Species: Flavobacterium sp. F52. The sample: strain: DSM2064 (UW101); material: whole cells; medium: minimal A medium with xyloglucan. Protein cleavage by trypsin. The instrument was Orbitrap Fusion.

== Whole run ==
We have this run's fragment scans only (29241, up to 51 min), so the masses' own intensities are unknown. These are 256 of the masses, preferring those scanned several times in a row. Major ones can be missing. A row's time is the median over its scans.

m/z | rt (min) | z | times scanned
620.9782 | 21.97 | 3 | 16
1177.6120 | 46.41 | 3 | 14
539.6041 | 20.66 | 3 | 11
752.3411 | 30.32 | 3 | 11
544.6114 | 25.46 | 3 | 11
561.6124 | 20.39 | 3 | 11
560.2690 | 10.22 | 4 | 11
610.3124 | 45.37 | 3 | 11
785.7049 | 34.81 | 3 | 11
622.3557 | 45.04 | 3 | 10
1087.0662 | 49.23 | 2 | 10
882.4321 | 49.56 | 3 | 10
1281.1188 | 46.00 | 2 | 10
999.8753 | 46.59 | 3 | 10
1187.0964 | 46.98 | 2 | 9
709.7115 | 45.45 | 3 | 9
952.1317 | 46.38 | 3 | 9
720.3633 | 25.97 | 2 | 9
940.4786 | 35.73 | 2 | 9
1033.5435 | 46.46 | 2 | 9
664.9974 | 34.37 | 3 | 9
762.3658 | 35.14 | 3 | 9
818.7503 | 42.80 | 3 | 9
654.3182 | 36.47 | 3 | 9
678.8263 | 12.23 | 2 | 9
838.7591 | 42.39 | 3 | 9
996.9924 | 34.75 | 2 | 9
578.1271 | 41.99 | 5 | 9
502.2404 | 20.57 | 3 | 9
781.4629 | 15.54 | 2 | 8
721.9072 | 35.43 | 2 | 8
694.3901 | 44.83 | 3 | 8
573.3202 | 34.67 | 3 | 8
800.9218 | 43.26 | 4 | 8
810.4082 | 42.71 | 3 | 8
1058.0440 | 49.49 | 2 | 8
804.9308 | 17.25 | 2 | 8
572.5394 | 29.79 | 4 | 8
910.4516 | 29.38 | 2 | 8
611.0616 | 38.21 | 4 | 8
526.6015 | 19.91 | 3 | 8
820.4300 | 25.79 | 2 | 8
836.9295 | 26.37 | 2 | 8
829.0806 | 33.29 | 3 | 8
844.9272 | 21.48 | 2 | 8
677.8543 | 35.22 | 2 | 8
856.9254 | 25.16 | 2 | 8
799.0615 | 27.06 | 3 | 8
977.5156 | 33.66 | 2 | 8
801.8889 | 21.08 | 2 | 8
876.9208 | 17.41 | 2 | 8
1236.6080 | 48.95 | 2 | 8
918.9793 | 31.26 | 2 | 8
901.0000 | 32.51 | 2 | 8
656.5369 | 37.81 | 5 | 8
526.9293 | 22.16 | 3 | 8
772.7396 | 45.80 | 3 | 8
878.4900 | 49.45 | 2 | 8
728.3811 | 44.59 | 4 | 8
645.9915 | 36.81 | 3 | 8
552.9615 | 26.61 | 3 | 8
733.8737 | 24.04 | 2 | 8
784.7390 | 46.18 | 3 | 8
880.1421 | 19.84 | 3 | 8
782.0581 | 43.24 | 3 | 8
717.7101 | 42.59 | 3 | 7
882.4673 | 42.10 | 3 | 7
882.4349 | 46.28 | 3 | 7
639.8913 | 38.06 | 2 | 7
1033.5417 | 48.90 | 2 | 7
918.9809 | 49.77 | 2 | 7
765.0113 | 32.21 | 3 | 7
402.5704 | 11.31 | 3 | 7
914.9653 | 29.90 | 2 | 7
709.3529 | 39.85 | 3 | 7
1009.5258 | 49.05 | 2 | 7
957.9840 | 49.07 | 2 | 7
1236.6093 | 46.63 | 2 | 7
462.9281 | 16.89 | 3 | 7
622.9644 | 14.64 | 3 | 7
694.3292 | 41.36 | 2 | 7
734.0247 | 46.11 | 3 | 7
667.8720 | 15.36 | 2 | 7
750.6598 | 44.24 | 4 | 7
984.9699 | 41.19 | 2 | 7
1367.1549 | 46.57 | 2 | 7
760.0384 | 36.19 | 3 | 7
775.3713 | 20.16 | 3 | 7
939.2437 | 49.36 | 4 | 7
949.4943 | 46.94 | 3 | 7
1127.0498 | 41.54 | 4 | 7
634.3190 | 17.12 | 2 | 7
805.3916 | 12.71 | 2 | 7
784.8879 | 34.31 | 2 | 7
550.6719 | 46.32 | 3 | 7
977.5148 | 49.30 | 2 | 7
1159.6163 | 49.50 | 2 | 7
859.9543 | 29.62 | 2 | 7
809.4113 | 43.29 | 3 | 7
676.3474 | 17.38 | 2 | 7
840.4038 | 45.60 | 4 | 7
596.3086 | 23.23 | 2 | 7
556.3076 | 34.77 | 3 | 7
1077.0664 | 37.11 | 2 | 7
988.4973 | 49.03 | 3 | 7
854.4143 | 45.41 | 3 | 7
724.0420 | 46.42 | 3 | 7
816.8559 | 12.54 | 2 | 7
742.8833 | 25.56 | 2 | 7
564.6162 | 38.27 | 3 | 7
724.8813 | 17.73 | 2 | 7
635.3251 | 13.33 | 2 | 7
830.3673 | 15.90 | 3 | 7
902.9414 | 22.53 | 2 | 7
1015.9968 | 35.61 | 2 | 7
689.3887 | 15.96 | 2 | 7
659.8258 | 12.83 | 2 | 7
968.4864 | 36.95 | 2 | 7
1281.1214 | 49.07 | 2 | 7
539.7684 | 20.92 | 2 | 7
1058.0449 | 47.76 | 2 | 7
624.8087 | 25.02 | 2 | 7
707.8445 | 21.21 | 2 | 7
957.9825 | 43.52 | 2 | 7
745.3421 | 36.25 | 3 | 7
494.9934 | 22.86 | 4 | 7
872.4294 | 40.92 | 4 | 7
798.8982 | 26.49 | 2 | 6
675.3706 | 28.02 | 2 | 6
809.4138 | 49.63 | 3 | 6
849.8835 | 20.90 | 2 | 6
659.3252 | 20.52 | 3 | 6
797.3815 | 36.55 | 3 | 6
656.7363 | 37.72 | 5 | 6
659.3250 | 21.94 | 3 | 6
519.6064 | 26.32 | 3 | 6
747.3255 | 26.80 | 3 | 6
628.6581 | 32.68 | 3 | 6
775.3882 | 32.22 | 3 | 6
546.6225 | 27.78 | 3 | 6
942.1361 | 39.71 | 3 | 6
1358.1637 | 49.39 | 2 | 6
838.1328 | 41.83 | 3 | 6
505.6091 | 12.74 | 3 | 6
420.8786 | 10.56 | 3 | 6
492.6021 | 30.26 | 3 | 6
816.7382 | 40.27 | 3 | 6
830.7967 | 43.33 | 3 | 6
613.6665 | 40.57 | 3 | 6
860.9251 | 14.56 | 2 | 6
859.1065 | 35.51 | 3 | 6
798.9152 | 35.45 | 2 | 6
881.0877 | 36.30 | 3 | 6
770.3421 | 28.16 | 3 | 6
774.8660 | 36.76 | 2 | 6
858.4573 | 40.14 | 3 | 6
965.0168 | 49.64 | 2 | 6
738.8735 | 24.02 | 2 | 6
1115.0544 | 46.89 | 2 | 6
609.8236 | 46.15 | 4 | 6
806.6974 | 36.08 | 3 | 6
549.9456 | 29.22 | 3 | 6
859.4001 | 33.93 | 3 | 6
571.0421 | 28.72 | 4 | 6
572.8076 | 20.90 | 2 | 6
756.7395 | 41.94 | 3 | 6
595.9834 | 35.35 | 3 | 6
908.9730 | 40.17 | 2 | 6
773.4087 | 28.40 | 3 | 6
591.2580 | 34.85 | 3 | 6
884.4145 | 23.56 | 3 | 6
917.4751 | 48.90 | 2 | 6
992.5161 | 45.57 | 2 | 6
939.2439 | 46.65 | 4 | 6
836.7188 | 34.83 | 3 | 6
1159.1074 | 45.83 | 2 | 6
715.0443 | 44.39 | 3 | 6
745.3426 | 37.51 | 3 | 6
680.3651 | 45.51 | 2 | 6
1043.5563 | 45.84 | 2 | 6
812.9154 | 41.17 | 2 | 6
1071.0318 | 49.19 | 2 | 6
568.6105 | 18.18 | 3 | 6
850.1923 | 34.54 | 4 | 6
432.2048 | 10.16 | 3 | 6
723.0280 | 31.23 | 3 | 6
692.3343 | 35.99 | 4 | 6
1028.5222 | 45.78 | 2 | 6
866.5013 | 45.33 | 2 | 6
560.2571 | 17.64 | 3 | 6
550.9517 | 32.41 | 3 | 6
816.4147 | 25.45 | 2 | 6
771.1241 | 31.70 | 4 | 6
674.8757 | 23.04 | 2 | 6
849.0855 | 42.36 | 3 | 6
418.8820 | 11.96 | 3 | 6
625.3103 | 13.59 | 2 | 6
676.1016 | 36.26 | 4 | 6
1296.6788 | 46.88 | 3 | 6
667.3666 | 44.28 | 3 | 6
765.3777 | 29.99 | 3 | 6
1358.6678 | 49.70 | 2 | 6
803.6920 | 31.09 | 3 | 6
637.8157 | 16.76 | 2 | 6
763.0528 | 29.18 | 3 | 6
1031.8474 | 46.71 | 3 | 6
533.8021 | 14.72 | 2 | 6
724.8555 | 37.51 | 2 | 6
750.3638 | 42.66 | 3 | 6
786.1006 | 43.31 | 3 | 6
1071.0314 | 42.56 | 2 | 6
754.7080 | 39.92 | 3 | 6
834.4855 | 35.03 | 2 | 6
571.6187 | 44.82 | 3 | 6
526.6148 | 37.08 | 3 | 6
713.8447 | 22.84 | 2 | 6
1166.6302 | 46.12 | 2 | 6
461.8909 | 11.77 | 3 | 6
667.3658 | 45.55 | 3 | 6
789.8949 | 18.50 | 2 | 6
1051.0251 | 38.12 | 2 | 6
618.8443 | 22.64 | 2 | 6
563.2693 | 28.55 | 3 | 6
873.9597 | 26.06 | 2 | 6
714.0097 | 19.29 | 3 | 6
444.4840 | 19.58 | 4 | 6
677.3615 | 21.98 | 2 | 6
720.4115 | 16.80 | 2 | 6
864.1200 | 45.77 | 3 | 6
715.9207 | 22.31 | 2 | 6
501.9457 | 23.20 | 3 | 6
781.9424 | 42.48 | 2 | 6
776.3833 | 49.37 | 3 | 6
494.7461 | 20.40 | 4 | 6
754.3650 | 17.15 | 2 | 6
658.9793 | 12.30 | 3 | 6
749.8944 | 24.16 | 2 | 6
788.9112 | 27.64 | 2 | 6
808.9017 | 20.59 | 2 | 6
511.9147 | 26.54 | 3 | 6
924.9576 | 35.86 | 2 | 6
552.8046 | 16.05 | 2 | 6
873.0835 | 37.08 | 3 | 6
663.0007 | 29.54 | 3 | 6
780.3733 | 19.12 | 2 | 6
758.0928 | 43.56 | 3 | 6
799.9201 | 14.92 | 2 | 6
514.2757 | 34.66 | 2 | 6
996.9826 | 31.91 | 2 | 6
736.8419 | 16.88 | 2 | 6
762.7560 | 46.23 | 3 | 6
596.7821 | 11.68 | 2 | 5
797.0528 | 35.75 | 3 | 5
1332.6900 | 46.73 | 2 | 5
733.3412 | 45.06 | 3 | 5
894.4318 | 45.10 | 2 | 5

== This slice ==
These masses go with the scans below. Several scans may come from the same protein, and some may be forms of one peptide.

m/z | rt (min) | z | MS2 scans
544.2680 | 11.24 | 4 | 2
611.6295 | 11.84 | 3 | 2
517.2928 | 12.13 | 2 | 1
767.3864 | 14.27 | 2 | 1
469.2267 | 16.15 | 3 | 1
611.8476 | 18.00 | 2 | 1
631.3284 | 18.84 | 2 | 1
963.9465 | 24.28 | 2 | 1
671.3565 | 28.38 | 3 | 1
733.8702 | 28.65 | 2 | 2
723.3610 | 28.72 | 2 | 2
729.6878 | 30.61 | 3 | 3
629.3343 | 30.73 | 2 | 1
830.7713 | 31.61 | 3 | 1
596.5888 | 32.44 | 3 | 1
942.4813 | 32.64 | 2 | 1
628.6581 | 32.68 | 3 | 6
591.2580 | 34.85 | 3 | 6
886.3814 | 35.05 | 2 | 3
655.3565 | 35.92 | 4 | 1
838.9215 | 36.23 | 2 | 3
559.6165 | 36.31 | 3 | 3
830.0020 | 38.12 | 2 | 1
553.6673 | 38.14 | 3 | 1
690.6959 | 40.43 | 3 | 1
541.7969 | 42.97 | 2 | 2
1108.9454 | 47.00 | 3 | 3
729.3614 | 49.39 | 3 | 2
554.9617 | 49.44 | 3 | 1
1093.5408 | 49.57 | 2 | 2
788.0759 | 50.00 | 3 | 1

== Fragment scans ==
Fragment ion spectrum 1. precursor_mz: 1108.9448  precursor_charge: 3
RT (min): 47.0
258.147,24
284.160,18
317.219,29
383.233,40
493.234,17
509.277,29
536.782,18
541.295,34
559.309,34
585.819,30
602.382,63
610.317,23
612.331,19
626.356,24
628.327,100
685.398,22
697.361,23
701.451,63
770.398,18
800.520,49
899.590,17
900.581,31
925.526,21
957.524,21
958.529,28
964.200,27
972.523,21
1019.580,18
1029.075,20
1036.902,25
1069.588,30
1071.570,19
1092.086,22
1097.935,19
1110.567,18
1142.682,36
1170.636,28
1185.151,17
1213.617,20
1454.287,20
Marked peaks:
- 317.219: y3 +GIK
- 602.382: y6 +TAL
- 701.451: y7 +V
- 800.520: y8 +V
- 899.590: y9 +V
- 1142.682: y11 +NE
- 685.398: y13++ +NL
- 559.309: b6
- 957.524: b10
- 1071.570: b11 +N
- 1170.636: b12 +V
- 1069.588: y20-NH3++
- 1454.287: y28-NH3++
- 284.160: b3-H2O
- 383.233: b4-H2O
- 541.295: b6-H2O
- 628.327: b7-H2O
Suggested sequence: TVTVGTSPTINVVLTQDTQNLNEVVVTALGIK [good, 90%]

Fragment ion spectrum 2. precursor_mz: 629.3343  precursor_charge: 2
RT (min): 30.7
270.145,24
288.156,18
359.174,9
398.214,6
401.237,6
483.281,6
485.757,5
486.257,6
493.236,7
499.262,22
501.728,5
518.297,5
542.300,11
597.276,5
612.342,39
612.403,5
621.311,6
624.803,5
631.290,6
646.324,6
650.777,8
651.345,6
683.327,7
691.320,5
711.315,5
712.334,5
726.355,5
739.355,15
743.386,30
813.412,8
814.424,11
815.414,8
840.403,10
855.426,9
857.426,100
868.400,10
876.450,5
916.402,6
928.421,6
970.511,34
Marked peaks:
- 398.214: y3 +NHK
- 499.262: y4 +T
- 612.342: y5 +I
- 743.386: y6 +M
- 857.426: y7 +N
- 970.511: y8 +I
- 485.757: y8++
- 542.300: y9++ +L
- 288.156: b3 +SSL
- 401.237: b4 +I
- 646.324: b6 +NM
- 726.355: y6-NH3
- 840.403: y7-NH3
- 270.145: b3-H2O
- 359.174: int. INM
Suggested sequence: SSLINMITNHK [fair, 70%]; SSLINMLTNHK [speculative, 30%]
Leucine and isoleucine cannot be told apart here.

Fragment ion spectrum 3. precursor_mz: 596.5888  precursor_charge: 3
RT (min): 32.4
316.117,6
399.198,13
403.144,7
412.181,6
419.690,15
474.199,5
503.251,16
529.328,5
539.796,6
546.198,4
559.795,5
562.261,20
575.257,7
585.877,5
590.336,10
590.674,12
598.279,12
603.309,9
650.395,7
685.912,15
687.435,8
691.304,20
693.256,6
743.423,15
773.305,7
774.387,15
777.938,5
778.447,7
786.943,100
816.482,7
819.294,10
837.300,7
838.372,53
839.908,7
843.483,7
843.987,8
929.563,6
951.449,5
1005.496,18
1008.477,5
Marked peaks:
- 399.198: y3 +HDK
- 562.261: y4 +Y
- 691.304: y5 +E
- 838.372: y6 +F
- 419.690: y6++
- 951.449: y7 +I
- 1008.477: y8 +G
- 693.256: b5
- 837.300: b7 +SG
- 546.198: b4-H2O
- 773.305: b7-CH4SO
- 819.294: b7-H2O
- 575.257: parent-CH4SO+++
Suggested sequence: M(+15.99)ETWESGIFEYHDK [firm, 99%]

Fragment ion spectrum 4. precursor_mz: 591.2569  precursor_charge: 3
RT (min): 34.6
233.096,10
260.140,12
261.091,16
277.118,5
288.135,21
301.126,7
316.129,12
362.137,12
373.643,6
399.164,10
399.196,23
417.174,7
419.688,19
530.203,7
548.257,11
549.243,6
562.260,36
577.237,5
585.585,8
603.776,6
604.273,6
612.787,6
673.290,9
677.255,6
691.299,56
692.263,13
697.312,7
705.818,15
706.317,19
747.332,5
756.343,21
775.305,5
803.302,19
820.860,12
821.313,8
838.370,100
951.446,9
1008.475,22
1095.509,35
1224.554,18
Against scan 3, this peptide measures about 16.00 Da lighter. Shared peaks include that scan's y3, y4, y5, y6, y6++, y7 and y8. Shifted by that mass: scan 3's b5 to 677.255, b7 to 821.313.
Marked peaks:
- 399.196: y3 +HDK
- 562.260: y4 +Y
- 691.299: y5 +E
- 838.370: y6 +F
- 419.688: y6++
- 951.446: y7 +I
- 1008.475: y8 +G
- 1095.509: y9 +S
- 548.257: y9++
- 1224.554: y10 +E
- 612.787: y10++
- 705.818: y11++ +W
- 756.343: y12++ +T
- 820.860: y13++ +E
- 261.091: b2 +ME
- 362.137: b3 +T
- 677.255: b5 +WE
- 821.313: b7 +SG
- 673.290: y5-H2O
- 603.776: y10-H2O++
- 604.273: y10-NH3++
- 697.312: y11-NH3++
- 747.332: y12-H2O++
- 530.203: b4-H2O
- 803.302: b7-H2O
- 233.096: a2
- 585.585: parent-NH3+++
- 260.140: int. TW-CO
- 277.118: int. FE
- 288.135: int. TW
- 301.126: int. YH
- 316.129: int. WE
- 399.164: int. ETW-H2O
- 417.174: int. ETW
- 577.237: int. FEYH
- 706.317: y11++ isotope
Suggested sequence: METWESGIFEYHDK [firm, 99%]

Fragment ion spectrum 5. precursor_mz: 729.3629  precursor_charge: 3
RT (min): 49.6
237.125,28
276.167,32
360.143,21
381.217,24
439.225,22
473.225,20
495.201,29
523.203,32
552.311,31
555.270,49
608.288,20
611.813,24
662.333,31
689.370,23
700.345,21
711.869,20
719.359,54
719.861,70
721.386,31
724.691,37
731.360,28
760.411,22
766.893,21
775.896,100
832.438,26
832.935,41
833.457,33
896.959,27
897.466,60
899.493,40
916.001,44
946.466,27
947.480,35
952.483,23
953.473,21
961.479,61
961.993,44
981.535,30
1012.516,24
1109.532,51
Marked peaks:
- 276.167: y2 +TR
- 439.225: y3 +Y
- 552.311: y4 +L
- 689.370: y5 +H
- 760.411: y6 +A
- 946.466: y8 +AD
- 1109.532: y9 +Y
- 555.270: y9++
- 611.813: y10++ +L
- 662.333: y11++ +T
- 719.359: y12++ +N
- 775.896: y13++ +L
- 832.438: y14++ +L
- 896.959: y15++ +E
- 961.479: y16++ +E
- 523.203: b4
- 766.893: y13-H2O++
- 952.483: y16-H2O++
- 731.360: b6-H2O
- 237.125: a2
- 473.225: int. TEEL
- 719.861: y12++ isotope
- 832.935: y14++ isotope
Suggested sequence: YTEELLNTLYADAHLYTR [firm, 99%]

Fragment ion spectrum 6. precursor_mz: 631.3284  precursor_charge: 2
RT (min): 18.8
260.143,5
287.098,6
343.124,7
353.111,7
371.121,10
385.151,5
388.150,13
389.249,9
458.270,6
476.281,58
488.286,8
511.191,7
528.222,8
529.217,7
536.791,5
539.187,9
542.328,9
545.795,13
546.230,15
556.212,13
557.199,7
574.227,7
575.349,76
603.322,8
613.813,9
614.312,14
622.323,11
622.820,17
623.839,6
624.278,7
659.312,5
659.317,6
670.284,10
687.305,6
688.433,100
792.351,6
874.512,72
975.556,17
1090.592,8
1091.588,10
Marked peaks:
- 389.249: y4
- 476.281: y5 +S
- 575.349: y6 +V
- 688.433: y7 +L
- 874.512: y8 +W
- 975.556: y9 +T
- 488.286: y9++
- 1090.592: y10 +D
- 545.795: y10++
- 287.098: b3 +GND
- 388.150: b4 +T
- 574.227: b5 +W
- 687.305: b6 +L
- 458.270: y5-H2O
- 536.791: y10-H2O++
- 371.121: b4-NH3
- 556.212: b5-H2O
- 557.199: b5-NH3
- 670.284: b6-NH3
- 546.230: a5
- 659.312: a6
- 622.323: parent-H2O++
- 622.820: parent-NH3++
- 1091.588: y10 isotope
Suggested sequence: GNDTWLVSGGKK [firm, 99%]

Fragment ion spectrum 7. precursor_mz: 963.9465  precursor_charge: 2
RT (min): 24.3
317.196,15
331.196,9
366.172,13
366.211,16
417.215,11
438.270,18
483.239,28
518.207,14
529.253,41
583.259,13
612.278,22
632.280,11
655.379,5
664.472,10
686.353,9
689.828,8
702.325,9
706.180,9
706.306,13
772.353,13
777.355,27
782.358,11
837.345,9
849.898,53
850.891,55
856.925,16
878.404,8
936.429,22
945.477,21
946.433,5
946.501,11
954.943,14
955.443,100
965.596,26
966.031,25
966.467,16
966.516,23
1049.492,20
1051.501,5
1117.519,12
Marked peaks:
- 1049.492: y10
- 849.898: y15++
- 366.172: b3 +IDH
- 777.355: b6 +YTF
- 878.404: b7 +T
- 772.353: y14-H2O++
- 612.278: b5-H2O
- 954.943: parent-H2O++
- 955.443: parent-NH3++
Suggested sequence: IDHYTFTGGAHGYQGFR [good, 90%]

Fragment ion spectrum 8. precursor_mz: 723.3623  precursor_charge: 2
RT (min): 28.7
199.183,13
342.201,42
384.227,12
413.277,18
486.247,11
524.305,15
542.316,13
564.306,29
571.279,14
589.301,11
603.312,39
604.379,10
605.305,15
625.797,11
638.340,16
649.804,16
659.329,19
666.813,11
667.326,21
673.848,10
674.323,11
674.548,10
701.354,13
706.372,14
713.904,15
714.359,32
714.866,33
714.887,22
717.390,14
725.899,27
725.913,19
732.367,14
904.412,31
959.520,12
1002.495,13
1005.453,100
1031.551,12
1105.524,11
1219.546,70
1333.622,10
Marked peaks:
- 603.312: y5
- 732.367: y6 +E
- 904.412: y8 +GD
- 1005.453: y9 +T
- 1219.546: y11 +DV
- 666.813: y12++ +I
- 342.201: b3 +IID
- 542.316: b5 +VT
- 714.359: b7 +GD
- 524.305: b5-H2O
- 199.183: a2
Suggested sequence: IIDVTGDEPVEMK [firm, 99%]

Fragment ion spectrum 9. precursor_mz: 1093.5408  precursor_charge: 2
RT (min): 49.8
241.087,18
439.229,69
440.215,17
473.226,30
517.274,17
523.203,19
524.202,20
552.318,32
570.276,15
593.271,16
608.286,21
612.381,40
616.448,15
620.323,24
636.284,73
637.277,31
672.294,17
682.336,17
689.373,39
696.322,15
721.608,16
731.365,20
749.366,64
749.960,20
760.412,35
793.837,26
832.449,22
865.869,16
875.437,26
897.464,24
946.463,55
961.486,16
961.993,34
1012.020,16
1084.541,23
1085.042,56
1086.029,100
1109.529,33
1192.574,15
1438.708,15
Same neutral mass as scan 5, in a different charge state and at about the same time. Shared peaks include that scan's y3, y4, y5, y6, y8, y9, y14++ and y16++.
Marked peaks:
- 439.229: y3 +YTR
- 552.318: y4 +L
- 689.373: y5 +H
- 760.412: y6 +A
- 875.437: y7 +D
- 946.463: y8 +A
- 1109.529: y9 +Y
- 832.449: y14++
- 961.486: y16++ +EE
- 1012.020: y17++ +T
- 523.203: b4
- 636.284: b5 +L
- 749.366: b6 +L
- 731.365: b6-H2O
- 1084.541: parent-H2O++
- 1085.042: parent-NH3++
- 473.226: int. TEEL
- 961.993: y16++ isotope
Suggested sequence: YTEELLNTLYADAHLYTR [firm, 99%]

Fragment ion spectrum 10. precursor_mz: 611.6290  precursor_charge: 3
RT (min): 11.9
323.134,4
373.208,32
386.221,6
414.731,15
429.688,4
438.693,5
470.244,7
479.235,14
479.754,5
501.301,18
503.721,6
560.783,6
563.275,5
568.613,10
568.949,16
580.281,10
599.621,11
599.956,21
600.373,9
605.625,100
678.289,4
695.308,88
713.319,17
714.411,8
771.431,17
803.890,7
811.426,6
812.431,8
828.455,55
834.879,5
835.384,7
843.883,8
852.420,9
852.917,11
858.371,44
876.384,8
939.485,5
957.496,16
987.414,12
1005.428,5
Marked peaks:
- 373.208: y3 +PEK
- 501.301: y4 +K
- 600.373: y5 +V
- 714.411: y6 +N
- 771.431: y7 +G
- 386.221: y7++
- 828.455: y8 +G
- 414.731: y8++
- 957.496: y9 +E
- 560.783: y10++ +Y
- 803.890: y14++
- 852.420: y15++ +P
- 568.613: y15+++
- 713.319: b6
- 876.384: b7 +Y
- 438.693: b7++
- 1005.428: b8 +E
- 843.883: b15++
- 811.426: y8-NH3
- 939.485: y9-H2O
- 470.244: y9-H2O++
- 323.134: b3-H2O
- 479.235: b4-H2O
- 580.281: b5-H2O
- 695.308: b6-H2O
- 858.371: b7-H2O
- 429.688: b7-H2O++
- 987.414: b8-H2O
- 834.879: b15-H2O++
- 835.384: b15-NH3++
- 605.625: parent-H2O+++
- 568.949: y15+++ isotope
- 852.917: y15++ isotope
Suggested sequence: EPNRTDYEGGNVKPEK [firm, 99%]

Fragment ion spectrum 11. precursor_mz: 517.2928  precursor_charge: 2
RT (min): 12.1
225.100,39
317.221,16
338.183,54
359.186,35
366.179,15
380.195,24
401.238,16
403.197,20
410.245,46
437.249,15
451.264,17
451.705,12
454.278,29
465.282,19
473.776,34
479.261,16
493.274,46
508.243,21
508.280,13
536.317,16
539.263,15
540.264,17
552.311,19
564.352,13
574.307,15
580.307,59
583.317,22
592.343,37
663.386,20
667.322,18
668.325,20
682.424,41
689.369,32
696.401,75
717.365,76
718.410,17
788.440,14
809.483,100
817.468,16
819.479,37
Marked peaks:
- 317.221: y3 +VAK
- 454.278: y4 +H
- 583.317: y5 +E
- 696.401: y6 +L
- 809.483: y7 +L
- 473.776: y8++ +H
- 225.100: b2 +SH
- 338.183: b3 +L
- 451.264: b4 +L
- 580.307: b5 +E
- 717.365: b6 +H
- 359.186: b6++
- 437.249: y4-NH3
- 552.311: a5
- 689.369: a6
- 508.280: parent-H2O++
- 479.261: int. LEHV
- 493.274: int. HLLE
Suggested sequence: SHLLEHVAK [firm, 99%]

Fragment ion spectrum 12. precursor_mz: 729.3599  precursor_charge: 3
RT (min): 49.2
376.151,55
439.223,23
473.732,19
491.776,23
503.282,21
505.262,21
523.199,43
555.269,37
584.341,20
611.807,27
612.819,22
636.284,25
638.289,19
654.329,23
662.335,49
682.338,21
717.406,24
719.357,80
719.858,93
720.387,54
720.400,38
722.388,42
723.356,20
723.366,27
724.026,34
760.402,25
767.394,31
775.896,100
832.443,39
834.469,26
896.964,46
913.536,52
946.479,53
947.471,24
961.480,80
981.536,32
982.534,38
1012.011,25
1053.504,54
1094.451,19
Same precursor as scan 5 and at about the same time. The peaks in common include scan 5's y9++, y10++, y11++, y12++, y13++, y14++, y15++ and y16++.
Marked peaks:
- 439.223: y3 +YTR
- 760.402: y6 +AHL
- 946.479: y8 +AD
- 473.732: y8++
- 555.269: y9++ +Y
- 611.807: y10++ +L
- 662.335: y11++ +T
- 719.357: y12++ +N
- 775.896: y13++ +L
- 832.443: y14++ +L
- 896.964: y15++ +E
- 961.480: y16++ +E
- 1012.011: y17++ +T
- 523.199: b4
- 636.284: b5 +L
- 767.394: y13-NH3++
- 376.151: b3-H2O
- 723.356: parent-H2O+++
- 719.858: y12++ isotope
Suggested sequence: YTEELLNTLYADAHLYTR [firm, 99%]

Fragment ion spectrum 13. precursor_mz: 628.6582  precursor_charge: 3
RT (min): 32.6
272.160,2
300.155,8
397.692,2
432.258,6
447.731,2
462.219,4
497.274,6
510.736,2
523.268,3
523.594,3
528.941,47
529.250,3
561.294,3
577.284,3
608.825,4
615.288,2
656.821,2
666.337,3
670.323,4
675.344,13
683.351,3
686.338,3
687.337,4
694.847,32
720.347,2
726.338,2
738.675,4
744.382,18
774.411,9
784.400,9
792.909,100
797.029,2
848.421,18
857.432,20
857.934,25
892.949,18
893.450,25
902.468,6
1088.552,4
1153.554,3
Marked peaks:
- 432.258: y3 +WVK
- 675.344: y5 +NE
- 774.411: y6 +V
- 902.468: y7 +Q
- 1088.552: y8 +W
- 608.825: y9++ +K
- 666.337: y10++ +D
- 694.847: y11++ +G
- 744.382: y12++ +V
- 792.909: y13++ +P
- 528.941: y13+++
- 857.432: y14++ +E
- 892.949: y15++ +A
- 300.155: b3 +VAE
- 686.338: y11-NH3++
- 784.400: y13-NH3++
- 848.421: y14-H2O++
- 272.160: a3
- 497.274: int. PVGDK
- 683.351: int. PVGDKW
- 857.934: y14++ isotope
- 893.450: y15++ isotope
Suggested sequence: VAEPVGDKWQVNEWVK [firm, 99%]

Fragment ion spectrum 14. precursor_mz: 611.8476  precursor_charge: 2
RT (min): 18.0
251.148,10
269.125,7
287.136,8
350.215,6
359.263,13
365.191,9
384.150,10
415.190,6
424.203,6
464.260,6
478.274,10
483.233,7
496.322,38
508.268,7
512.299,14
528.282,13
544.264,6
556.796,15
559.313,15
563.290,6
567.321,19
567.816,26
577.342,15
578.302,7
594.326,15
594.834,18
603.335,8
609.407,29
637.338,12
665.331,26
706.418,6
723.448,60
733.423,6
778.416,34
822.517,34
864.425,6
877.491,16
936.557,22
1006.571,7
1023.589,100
Marked peaks:
- 359.263: y3 +LVK
- 496.322: y4 +H
- 609.407: y5 +I
- 723.448: y6 +N
- 822.517: y7 +V
- 936.557: y8 +N
- 1023.589: y9 +S
- 512.299: y9++
- 287.136: b3 +AQS
- 864.425: b8
- 706.418: y6-NH3
- 1006.571: y9-NH3
- 567.321: y10-H2O++
- 567.816: y10-NH3++
- 269.125: b3-H2O
- 384.150: b4-NH3
- 424.203: b8-NH3++
- 603.335: parent-NH3++
- 251.148: int. IH
- 350.215: int. HLV
- 365.191: int. NIH
- 415.190: int. SNVN
- 464.260: int. VNIH
- 478.274: int. NIHL
Suggested sequence: AQSNVNIHLVK [firm, 99%]

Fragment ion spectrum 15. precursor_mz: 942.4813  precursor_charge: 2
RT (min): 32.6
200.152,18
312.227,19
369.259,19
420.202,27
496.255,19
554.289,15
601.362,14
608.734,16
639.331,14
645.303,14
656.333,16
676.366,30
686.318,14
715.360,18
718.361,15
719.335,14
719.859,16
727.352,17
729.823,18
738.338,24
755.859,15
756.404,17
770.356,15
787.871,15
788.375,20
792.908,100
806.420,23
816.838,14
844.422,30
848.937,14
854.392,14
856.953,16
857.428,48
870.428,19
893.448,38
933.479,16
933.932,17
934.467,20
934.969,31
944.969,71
Marked peaks:
- 792.908: y13++
- 857.428: y14++ +E
- 756.404: y6-H2O
- 933.479: parent-H2O++
Suggested sequence: VAEPVGDKWQVNEWVK [tentative, 60%]; something unlisted [tentative, 40%]

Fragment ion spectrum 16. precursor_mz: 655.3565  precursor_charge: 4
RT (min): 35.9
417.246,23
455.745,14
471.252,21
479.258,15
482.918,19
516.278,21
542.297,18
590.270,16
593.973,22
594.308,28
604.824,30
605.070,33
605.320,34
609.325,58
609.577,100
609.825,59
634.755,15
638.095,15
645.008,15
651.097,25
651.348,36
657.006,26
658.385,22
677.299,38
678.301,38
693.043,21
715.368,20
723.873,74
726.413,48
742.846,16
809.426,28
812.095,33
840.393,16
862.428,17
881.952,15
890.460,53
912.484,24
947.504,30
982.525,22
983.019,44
Marked peaks:
- 417.246: y4
- 658.385: y6 +LQ
- 604.824: y11++
- 723.873: y13++ +HT
- 482.918: y13+++
- 890.460: y16++ +YAV
- 593.973: y16+++
- 982.525: y18++ +AI
- 693.043: y19+++ +I
- 812.095: y22+++ +KND
- 609.325: y22++++
- 542.297: b5
- 726.413: b7 +IA
- 912.484: b17++
- 715.368: y13-NH3++
- 881.952: y16-NH3++
- 651.097: parent-NH3++++
- 471.252: int. IKND
- 594.308: y16+++ isotope
- 605.320: y11++ isotope
- 609.577: y22++++ isotope
- 609.825: y22++++ 2nd isotope
- 651.348: parent-NH3++++ isotope
- 983.019: y18++ isotope
Suggested sequence: AIKNDIAIYAVHTALDNHLQGVNK [good, 90%]

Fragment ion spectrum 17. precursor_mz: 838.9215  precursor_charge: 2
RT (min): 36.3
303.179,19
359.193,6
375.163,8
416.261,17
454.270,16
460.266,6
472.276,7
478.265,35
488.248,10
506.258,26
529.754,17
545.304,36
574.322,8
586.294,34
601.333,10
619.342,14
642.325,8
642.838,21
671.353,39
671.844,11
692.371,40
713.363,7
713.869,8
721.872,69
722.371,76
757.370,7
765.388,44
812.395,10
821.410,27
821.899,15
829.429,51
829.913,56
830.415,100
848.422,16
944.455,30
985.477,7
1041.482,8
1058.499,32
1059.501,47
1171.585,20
Marked peaks:
- 303.179: y3 +AGR
- 416.261: y4 +L
- 545.304: y5 +E
- 692.371: y6 +F
- 829.429: y7 +H
- 944.455: y8 +D
- 1058.499: y9 +N
- 529.754: y9++
- 1171.585: y10 +L
- 586.294: y10++
- 642.838: y11++ +L
- 671.353: y12++ +G
- 721.872: y13++ +T
- 765.388: y14++ +S
- 506.258: b5
- 619.342: b6 +L
- 848.422: b8 +ND
- 985.477: b9 +H
- 812.395: y7-NH3
- 1041.482: y9-NH3
- 713.363: y13-NH3++
- 375.163: b4-H2O
- 488.248: b5-H2O
- 601.333: b6-H2O
- 478.265: a5
- 829.913: parent-H2O++
- 830.415: parent-NH3++
- 359.193: int. STGL
- 713.869: y13-NH3++ isotope
- 722.371: y13++ isotope
Suggested sequence: FSTGLLNDHFELAGR [fair, 70%]; FSTGLLNDHFEIAGR [speculative, 25%]
Leucine and isoleucine cannot be told apart here.

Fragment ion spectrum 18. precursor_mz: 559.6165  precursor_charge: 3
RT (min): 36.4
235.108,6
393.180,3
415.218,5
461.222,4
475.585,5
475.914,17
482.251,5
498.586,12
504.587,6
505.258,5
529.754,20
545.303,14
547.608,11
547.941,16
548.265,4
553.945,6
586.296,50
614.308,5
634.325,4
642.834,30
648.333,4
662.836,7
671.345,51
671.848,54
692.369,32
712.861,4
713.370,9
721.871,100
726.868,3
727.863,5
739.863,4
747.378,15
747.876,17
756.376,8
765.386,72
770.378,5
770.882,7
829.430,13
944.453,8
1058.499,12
Marked peaks:
- 545.303: y5
- 692.369: y6 +F
- 829.430: y7 +H
- 415.218: y7++
- 944.453: y8 +D
- 1058.499: y9 +N
- 529.754: y9++
- 586.296: y10++ +L
- 642.834: y11++ +L
- 671.345: y12++ +G
- 721.871: y13++ +T
- 765.386: y14++ +S
- 235.108: b2 +FS
- 393.180: b4 +TG
- 634.325: y11-NH3++
- 662.836: y12-NH3++
- 712.861: y13-H2O++
- 756.376: y14-H2O++
- 553.945: parent-NH3+++
- 671.848: y12++ isotope
Suggested sequence: FSTGLLNDHFELAGR [fair, 70%]; FSTGLLNDHFEIAGR [speculative, 25%]
Leucine and isoleucine cannot be told apart here.

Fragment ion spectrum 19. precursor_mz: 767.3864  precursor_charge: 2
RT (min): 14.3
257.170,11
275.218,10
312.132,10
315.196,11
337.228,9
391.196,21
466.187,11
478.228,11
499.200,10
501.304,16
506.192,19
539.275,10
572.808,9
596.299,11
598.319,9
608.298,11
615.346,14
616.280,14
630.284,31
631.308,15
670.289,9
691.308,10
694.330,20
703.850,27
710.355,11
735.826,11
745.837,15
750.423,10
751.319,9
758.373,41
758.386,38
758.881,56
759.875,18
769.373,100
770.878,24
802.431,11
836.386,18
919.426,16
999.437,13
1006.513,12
Marked peaks:
- 501.304: y4
- 615.346: y5 +N
- 1006.513: y8 +YLD
- 391.196: b3 +KFD
- 691.308: b5 +HY
- 919.426: b7 +LD
- 630.284: b10++ +NPE
- 694.330: b11++ +K
- 598.319: y5-NH3
- 758.386: parent-H2O++
- 758.881: parent-NH3++
Suggested sequence: KFDHYLDNPEKK [firm, 99%]

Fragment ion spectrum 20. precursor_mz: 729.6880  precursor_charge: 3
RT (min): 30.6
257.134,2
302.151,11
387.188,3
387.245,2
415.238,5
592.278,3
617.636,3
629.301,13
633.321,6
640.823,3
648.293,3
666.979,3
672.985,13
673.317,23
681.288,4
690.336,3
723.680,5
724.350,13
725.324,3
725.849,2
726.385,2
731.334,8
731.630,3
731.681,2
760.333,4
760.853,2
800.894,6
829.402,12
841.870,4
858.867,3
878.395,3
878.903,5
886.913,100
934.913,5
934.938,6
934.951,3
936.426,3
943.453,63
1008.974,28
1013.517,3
Marked peaks:
- 633.321: y5
- 800.894: y14++
- 829.402: y15++ +G
- 886.913: y16++ +N(+0.98)
- 943.453: y17++ +L
- 629.301: y17+++
- 1008.974: y18++ +M
- 672.985: y18+++
- 302.151: b3 +GIM
- 415.238: b4 +L
- 731.334: b8
- 387.188: y3-NH3
- 878.395: y16-NH3++
- 934.938: y17-NH3++
- 648.293: b13-H2O++
- 723.680: parent-H2O+++
- 673.317: y18+++ isotope
- 878.903: y16-NH3++ isotope
Suggested sequence: GIMLN(+0.98)GGSVQHMSQLTQQEK [good, 90%]

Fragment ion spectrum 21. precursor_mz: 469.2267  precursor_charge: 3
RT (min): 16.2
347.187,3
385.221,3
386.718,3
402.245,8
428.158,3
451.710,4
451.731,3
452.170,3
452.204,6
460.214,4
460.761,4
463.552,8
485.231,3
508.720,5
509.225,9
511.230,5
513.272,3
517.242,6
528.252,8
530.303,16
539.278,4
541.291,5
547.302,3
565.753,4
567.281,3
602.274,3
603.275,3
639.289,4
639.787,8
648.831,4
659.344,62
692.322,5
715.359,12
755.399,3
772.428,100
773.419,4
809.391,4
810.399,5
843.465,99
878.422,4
Marked peaks: none made
Suggested sequence: no reliable match

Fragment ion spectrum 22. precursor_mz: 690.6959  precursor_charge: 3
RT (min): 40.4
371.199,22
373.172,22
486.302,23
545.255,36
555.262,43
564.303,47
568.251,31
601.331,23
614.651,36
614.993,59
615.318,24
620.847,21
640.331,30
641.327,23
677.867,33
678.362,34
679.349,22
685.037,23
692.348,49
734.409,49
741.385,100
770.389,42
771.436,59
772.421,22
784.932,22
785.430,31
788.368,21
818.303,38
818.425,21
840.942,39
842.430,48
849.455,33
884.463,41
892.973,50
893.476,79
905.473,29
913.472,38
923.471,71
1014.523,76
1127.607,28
Marked peaks:
- 741.385: y7
- 371.199: y7++
- 842.430: y8 +T
- 913.472: y9 +A
- 1014.523: y10 +T
- 1127.607: y11 +L
- 564.303: y11++
- 620.847: y12++ +I
- 677.867: y13++ +N
- 734.409: y14++ +I
- 784.932: y15++ +T
- 849.455: y16++ +E
- 892.973: y17++ +S
- 373.172: b4
- 840.942: y16-NH3++
- 884.463: y17-NH3++
- 785.430: y15++ isotope
- 893.476: y17++ isotope
Suggested sequence: N(+0.98)GISETINILTATPHSSSVK [good, 95%]

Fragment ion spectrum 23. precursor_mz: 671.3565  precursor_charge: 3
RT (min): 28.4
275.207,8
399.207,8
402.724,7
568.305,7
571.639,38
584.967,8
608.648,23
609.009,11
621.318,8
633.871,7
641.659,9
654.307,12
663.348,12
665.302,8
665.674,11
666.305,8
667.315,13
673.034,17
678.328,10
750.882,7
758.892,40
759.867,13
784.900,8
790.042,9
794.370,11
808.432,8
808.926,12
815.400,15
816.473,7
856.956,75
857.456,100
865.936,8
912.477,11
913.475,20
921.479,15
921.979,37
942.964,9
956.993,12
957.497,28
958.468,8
Relative to scan 13, this peptide measures about 128.09 Da heavier. Moved by the same mass, divided by the ion's charge: scan 13's y11++ to 758.892 (y12++ here), y12++ to 808.432 (y13++ here), y13++ to 856.956 (y14++ here), y13+++ to 571.639 (y14+++ here), y14++ to 921.479 (y15++ here).
Marked peaks:
- 275.207: y2 +KK
- 758.892: y12++
- 808.432: y13++ +V
- 856.956: y14++ +P
- 571.639: y14+++
- 921.479: y15++ +E
- 956.993: y16++ +A
- 912.477: y15-H2O++
- 665.674: parent-NH3+++
- 857.456: y14++ isotope
- 957.497: y16++ isotope
Suggested sequence: VAEPVGDKWQVNEWVKK [good, 90%]

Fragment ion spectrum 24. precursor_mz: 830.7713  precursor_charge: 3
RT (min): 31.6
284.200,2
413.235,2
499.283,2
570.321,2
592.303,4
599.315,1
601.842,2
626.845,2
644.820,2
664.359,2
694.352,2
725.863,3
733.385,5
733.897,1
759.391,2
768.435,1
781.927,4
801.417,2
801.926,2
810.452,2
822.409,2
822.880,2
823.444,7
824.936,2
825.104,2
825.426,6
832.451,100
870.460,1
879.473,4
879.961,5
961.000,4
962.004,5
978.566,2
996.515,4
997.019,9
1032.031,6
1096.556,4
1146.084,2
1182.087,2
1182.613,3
Marked peaks:
- 644.820: y11++
- 694.352: y12++ +V
- 801.417: y14++ +TI
- 879.473: y16++ +GV
- 961.000: y17++ +Y
- 996.515: y18++ +A
- 1032.031: y19++ +A
- 1096.556: y20++ +E
- 1146.084: y21++ +V
- 499.283: b5
- 570.321: b6 +A
- 733.385: b7 +Y
- 601.842: b12++
- 592.303: y10-H2O++
- 870.460: y16-H2O++
- 825.104: parent-NH3+++
- 801.926: y14++ isotope
Suggested sequence: KAVEAAYGVTIVSVNTMNVRPDR [good, 90%]

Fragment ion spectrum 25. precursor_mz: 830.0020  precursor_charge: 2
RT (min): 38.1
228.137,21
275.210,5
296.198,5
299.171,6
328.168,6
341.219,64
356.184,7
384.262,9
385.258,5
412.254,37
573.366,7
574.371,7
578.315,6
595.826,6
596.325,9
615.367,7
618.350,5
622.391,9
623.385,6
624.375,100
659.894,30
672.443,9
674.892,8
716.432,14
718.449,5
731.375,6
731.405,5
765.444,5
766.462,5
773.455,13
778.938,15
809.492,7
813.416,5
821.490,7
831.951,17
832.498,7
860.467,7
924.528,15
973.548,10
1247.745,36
Marked peaks:
- 275.210: y2 +KK
- 573.366: y5 +NAI
- 672.443: y6 +V
- 809.492: y7 +H
- 924.528: y8 +D
- 1247.745: y11 +PLL
- 624.375: y11++
- 659.894: y12++ +A
- 716.432: y13++ +L
- 773.455: y14++ +N
- 228.137: b2 +LN
- 341.219: b3 +L
- 412.254: b4 +A
- 622.391: b6 +PL
- 615.367: y11-H2O++
- 718.449: b7-NH3
- 832.498: b8-H2O
- 384.262: a4
- 821.490: parent-NH3++
- 299.171: int. NLA
Suggested sequence: LNLAPLLDHVNAIKK [firm, 99%]

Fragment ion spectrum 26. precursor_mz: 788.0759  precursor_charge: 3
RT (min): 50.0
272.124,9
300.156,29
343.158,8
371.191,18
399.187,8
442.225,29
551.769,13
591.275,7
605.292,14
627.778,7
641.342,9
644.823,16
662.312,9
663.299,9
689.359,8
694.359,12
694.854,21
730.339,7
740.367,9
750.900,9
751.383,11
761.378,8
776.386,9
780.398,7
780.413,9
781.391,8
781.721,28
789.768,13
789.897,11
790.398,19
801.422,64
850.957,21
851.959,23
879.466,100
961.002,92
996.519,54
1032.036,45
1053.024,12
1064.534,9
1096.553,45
Against scan 24, the neutral mass is about 128.09 Da lighter. Shared peaks include that scan's y11++, y12++, y14++, y16++, y17++, y18++, y19++ and y20++. Shifted by that mass: that scan's b5 to 371.191 (b4 here), b6 to 442.225 (b5 here), b7 to 605.292 (b6 here).
Marked peaks:
- 551.769: y9++
- 644.823: y11++ +SV
- 694.359: y12++ +V
- 750.900: y13++ +I
- 801.422: y14++ +T
- 850.957: y15++ +V
- 879.466: y16++ +G
- 961.002: y17++ +Y
- 996.519: y18++ +A
- 1032.036: y19++ +A
- 1096.553: y20++ +E
- 300.156: b3 +AVE
- 371.191: b4 +A
- 442.225: b5 +A
- 605.292: b6 +Y
- 662.312: b7 +G
- 761.378: b8 +V
- 272.124: int. EAA
Suggested sequence: AVEAAYGVTIVSVNTMNVRPDR [firm, 99%]

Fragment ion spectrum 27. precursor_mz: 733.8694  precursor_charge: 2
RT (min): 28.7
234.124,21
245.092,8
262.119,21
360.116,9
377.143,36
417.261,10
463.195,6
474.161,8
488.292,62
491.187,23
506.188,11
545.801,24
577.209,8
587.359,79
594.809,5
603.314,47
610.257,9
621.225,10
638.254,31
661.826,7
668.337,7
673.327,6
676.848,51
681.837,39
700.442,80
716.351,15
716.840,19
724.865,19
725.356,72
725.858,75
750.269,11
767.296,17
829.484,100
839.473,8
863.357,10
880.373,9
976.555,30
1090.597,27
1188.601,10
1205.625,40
Marked peaks:
- 488.292: y4
- 587.359: y5 +V
- 700.442: y6 +L
- 829.484: y7 +E
- 976.555: y8 +F
- 1090.597: y9 +N
- 545.801: y9++
- 1205.625: y10 +D
- 603.314: y10++
- 676.848: y11++ +F
- 262.119: b2 +NF
- 377.143: b3 +D
- 491.187: b4 +N
- 638.254: b5 +F
- 767.296: b6 +E
- 880.373: b7 +L
- 1188.601: y10-NH3
- 668.337: y11-NH3++
- 245.092: b2-NH3
- 360.116: b3-NH3
- 474.161: b4-NH3
- 621.225: b5-NH3
- 750.269: b6-NH3
- 863.357: b7-NH3
- 234.124: a2
- 463.195: a4
- 610.257: a5
- 724.865: parent-H2O++
- 725.356: parent-NH3++
- 506.188: int. DNFE
- 725.858: parent-NH3++ isotope
Suggested sequence: NFDNFELVANKR [firm, 99%]

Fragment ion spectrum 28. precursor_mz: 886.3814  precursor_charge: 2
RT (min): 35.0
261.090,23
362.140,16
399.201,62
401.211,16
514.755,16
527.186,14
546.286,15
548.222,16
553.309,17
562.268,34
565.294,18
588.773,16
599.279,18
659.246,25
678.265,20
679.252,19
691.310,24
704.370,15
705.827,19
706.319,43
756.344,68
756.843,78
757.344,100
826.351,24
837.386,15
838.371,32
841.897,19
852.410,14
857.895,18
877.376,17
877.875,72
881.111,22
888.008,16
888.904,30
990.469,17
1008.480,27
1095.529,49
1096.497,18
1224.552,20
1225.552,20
Same neutral mass as scan 4, in a different charge state and at about the same time. Shared peaks include scan 4's y4, y5, y6, y8, y9, y10, y11++ and y12++.
Marked peaks:
- 399.201: y3 +HDK
- 562.268: y4 +Y
- 691.310: y5 +E
- 838.371: y6 +F
- 1008.480: y8 +GI
- 1095.529: y9 +S
- 1224.552: y10 +E
- 705.827: y11++ +W
- 756.344: y12++ +T
- 261.090: b2 +ME
- 362.140: b3 +T
- 548.222: b4 +W
- 990.469: y8-H2O
- 659.246: b5-H2O
- 877.376: parent-H2O++
- 877.875: parent-NH3++
- 756.843: y12++ isotope
- 757.344: y12++ 2nd isotope
- 1225.552: y10 isotope
Suggested sequence: METWESGIFEYHDK [firm, 99%]

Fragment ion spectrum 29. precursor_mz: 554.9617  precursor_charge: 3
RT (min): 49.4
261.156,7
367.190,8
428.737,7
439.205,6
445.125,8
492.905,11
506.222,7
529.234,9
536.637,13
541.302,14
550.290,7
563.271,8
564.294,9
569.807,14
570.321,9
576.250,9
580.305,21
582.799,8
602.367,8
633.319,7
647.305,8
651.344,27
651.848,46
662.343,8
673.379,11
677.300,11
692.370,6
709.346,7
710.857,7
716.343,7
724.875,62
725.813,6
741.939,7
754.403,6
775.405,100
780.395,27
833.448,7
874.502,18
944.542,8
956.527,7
Marked peaks:
- 261.156: y3 +GGK
- 673.379: y7
- 944.542: y10 +ASL
- 541.302: y11++ +H
- 569.807: y12++ +G
- 651.344: y13++ +Y
- 724.875: y14++ +F
- 775.405: y15++ +T
- 439.205: b8++
- 428.737: y9-NH3++
Suggested sequence: ITFYGHASLAIEVGGK [good, 90%]

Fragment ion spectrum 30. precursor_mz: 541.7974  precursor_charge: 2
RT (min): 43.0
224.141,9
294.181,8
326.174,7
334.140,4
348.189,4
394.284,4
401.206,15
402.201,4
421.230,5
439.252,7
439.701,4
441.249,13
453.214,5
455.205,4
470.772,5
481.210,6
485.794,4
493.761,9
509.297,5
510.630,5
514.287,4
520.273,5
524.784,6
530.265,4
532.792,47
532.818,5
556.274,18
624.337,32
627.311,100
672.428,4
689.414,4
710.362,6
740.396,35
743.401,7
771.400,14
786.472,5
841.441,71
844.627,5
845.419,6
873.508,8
Marked peaks:
- 294.181: y2 +FK
- 441.249: y3 +F
- 556.274: y4 +D
- 627.311: y5 +A
- 740.396: y6 +L
- 841.441: y7 +T
- 421.230: y7++
- 224.141: b2-H2O
- 326.174: b3-NH3
- 439.252: b4-NH3
- 624.337: b6-H2O
- 771.400: b7-H2O
- 532.792: parent-H2O++
- 334.140: int. ADF
- 481.210: int. ADFF
Suggested sequence: QITLADFFK [firm, 99%]

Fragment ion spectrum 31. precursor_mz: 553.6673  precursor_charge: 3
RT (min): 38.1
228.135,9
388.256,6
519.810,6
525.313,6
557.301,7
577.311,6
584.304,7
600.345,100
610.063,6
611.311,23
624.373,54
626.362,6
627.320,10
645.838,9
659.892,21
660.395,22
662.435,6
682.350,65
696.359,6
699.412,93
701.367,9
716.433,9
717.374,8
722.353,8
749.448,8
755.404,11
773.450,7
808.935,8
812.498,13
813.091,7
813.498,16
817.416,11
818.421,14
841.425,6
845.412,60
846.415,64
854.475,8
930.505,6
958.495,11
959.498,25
The same neutral mass as scan 25, at another charge and at about the same time. The peaks in common include that scan's b2, y11++, y12++, y13++ and y14++.
Marked peaks:
- 624.373: y11++
- 659.892: y12++ +A
- 716.433: y13++ +L
- 773.450: y14++ +N
- 228.135: b2 +LN
- 660.395: y12++ isotope
Suggested sequence: LNLAPLLDHVNAIKK [good, 90%]

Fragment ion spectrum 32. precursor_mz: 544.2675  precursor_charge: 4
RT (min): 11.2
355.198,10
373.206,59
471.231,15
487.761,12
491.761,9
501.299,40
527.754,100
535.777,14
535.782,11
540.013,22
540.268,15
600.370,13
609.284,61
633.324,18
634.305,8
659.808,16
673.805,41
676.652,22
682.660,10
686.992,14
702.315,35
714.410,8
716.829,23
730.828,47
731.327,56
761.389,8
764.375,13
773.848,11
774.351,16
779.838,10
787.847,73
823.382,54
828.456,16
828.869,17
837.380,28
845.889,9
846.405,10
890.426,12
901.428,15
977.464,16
Against scan 10, this peptide measures about 341.18 Da heavier. Shared peaks include scan 10's y3, y4, y5, y6 and y8. Shifted by that mass, divided by the ion's charge: scan 10's b7++ to 609.284 (b10++ here).
Marked peaks:
- 373.206: y3 +PEK
- 501.299: y4 +K
- 600.370: y5 +V
- 714.410: y6 +N
- 828.456: y8 +GG
- 471.231: b4
- 527.754: b9++
- 609.284: b10++ +Y
- 673.805: b11++ +E
- 702.315: b12++ +G
- 730.828: b13++ +G
- 787.847: b14++ +N
- 837.380: b15++ +V
- 901.428: b16++ +K
- 676.652: b18+++ +PE
- 355.198: y3-H2O
- 659.808: y12-H2O++
- 828.869: b15-NH3++
- 540.013: parent-NH3++++
- 540.268: parent-NH3++++ isotope
- 731.327: b13++ isotope
Suggested sequence: ANREPNRTDYEGGNVKPEK [firm, 99%]

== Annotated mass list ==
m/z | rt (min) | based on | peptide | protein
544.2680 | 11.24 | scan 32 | ANREPNRTDYEGGNVKPEK | TonB-dependent receptor (A0A444VU52)
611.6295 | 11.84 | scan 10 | EPNRTDYEGGNVKPEK | TonB-dependent receptor (A0A444VU52)
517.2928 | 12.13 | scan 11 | SHLLEHVAK | folB
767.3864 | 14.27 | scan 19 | KFDHYLDNPEKK | Glycosyl transferase family 2 (A0AAC9GGC1)
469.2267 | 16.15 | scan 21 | unlabelled | -
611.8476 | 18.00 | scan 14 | AQSNVNIHLVK | -
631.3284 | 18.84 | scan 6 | GNDTWLVSGGKK | BNR repeat-containing glycosyl hydrolase (A0A444W4W4)
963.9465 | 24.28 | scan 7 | IDHYTFTGGAHGYQGFR | -
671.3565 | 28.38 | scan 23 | VAEPVGDKWQVNEWVKK | dapD
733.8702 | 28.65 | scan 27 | NFDNFELVANKR | -
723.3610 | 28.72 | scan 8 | IIDVTGDEPVEMK | dapD
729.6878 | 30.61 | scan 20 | GIMLN(+0.98)GGSVQHMSQLTQQEK | -
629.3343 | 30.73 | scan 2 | SSLINMITNHK (I or L uncertain) | engB
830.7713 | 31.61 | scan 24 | KAVEAAYGVTIVSVNTMNVRPDR | rplW
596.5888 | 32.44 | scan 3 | M(+15.99)ETWESGIFEYHDK | dapD
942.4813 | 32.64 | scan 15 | VAEPVGDKWQVNEWVK (uncertain) | dapD, if the peptide is right
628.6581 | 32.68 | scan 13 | VAEPVGDKWQVNEWVK | dapD
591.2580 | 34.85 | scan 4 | METWESGIFEYHDK | dapD
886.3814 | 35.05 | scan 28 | METWESGIFEYHDK | dapD
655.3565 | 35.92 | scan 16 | AIKNDIAIYAVHTALDNHLQGVNK | -
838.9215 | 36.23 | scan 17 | FSTGLLNDHFELAGR (I or L uncertain) | TonB-dependent receptor (A0A444VU52)
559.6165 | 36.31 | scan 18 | FSTGLLNDHFELAGR (I or L uncertain) | TonB-dependent receptor (A0A444VU52)
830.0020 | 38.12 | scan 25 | LNLAPLLDHVNAIKK | -
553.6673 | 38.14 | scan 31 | LNLAPLLDHVNAIKK | -
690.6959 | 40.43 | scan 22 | N(+0.98)GISETINILTATPHSSSVK | -
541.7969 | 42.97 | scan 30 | QITLADFFK | -
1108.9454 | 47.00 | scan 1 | TVTVGTSPTINVVLTQDTQNLNEVVVTALGIK | -
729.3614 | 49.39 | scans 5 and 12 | YTEELLNTLYADAHLYTR | -
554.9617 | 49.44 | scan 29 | ITFYGHASLAIEVGGK | -
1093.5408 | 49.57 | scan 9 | YTEELLNTLYADAHLYTR | -
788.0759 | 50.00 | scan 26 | AVEAAYGVTIVSVNTMNVRPDR | rplW

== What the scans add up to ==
- Scans 3, 4, 8, 13, 23 and 28: 4 peptides of 2,3,4,5-tetrahydropyridine-2,6-dicarboxylate N-succinyltransferase (dapD, A0AAC9D0A7, Flavobacterium anhuiense). These scans cover residues 41-57, 68-81 and 204-216 of its 271 residues. Scan 15 may belong here too.
- Scans 10, 17, 18 and 32: 3 peptides of TonB-dependent receptor (NU08_3757, A0A444VU52, Flavobacterium anhuiense). These scans cover residues 205-219 and 496-514 of its 719 residues.
- Scans 24 and 26: 2 peptides of Large ribosomal subunit protein uL23 (rplW, A0A1G5J825, Flavobacterium anhuiense). These scans cover residues 38-60 of its 96 residues.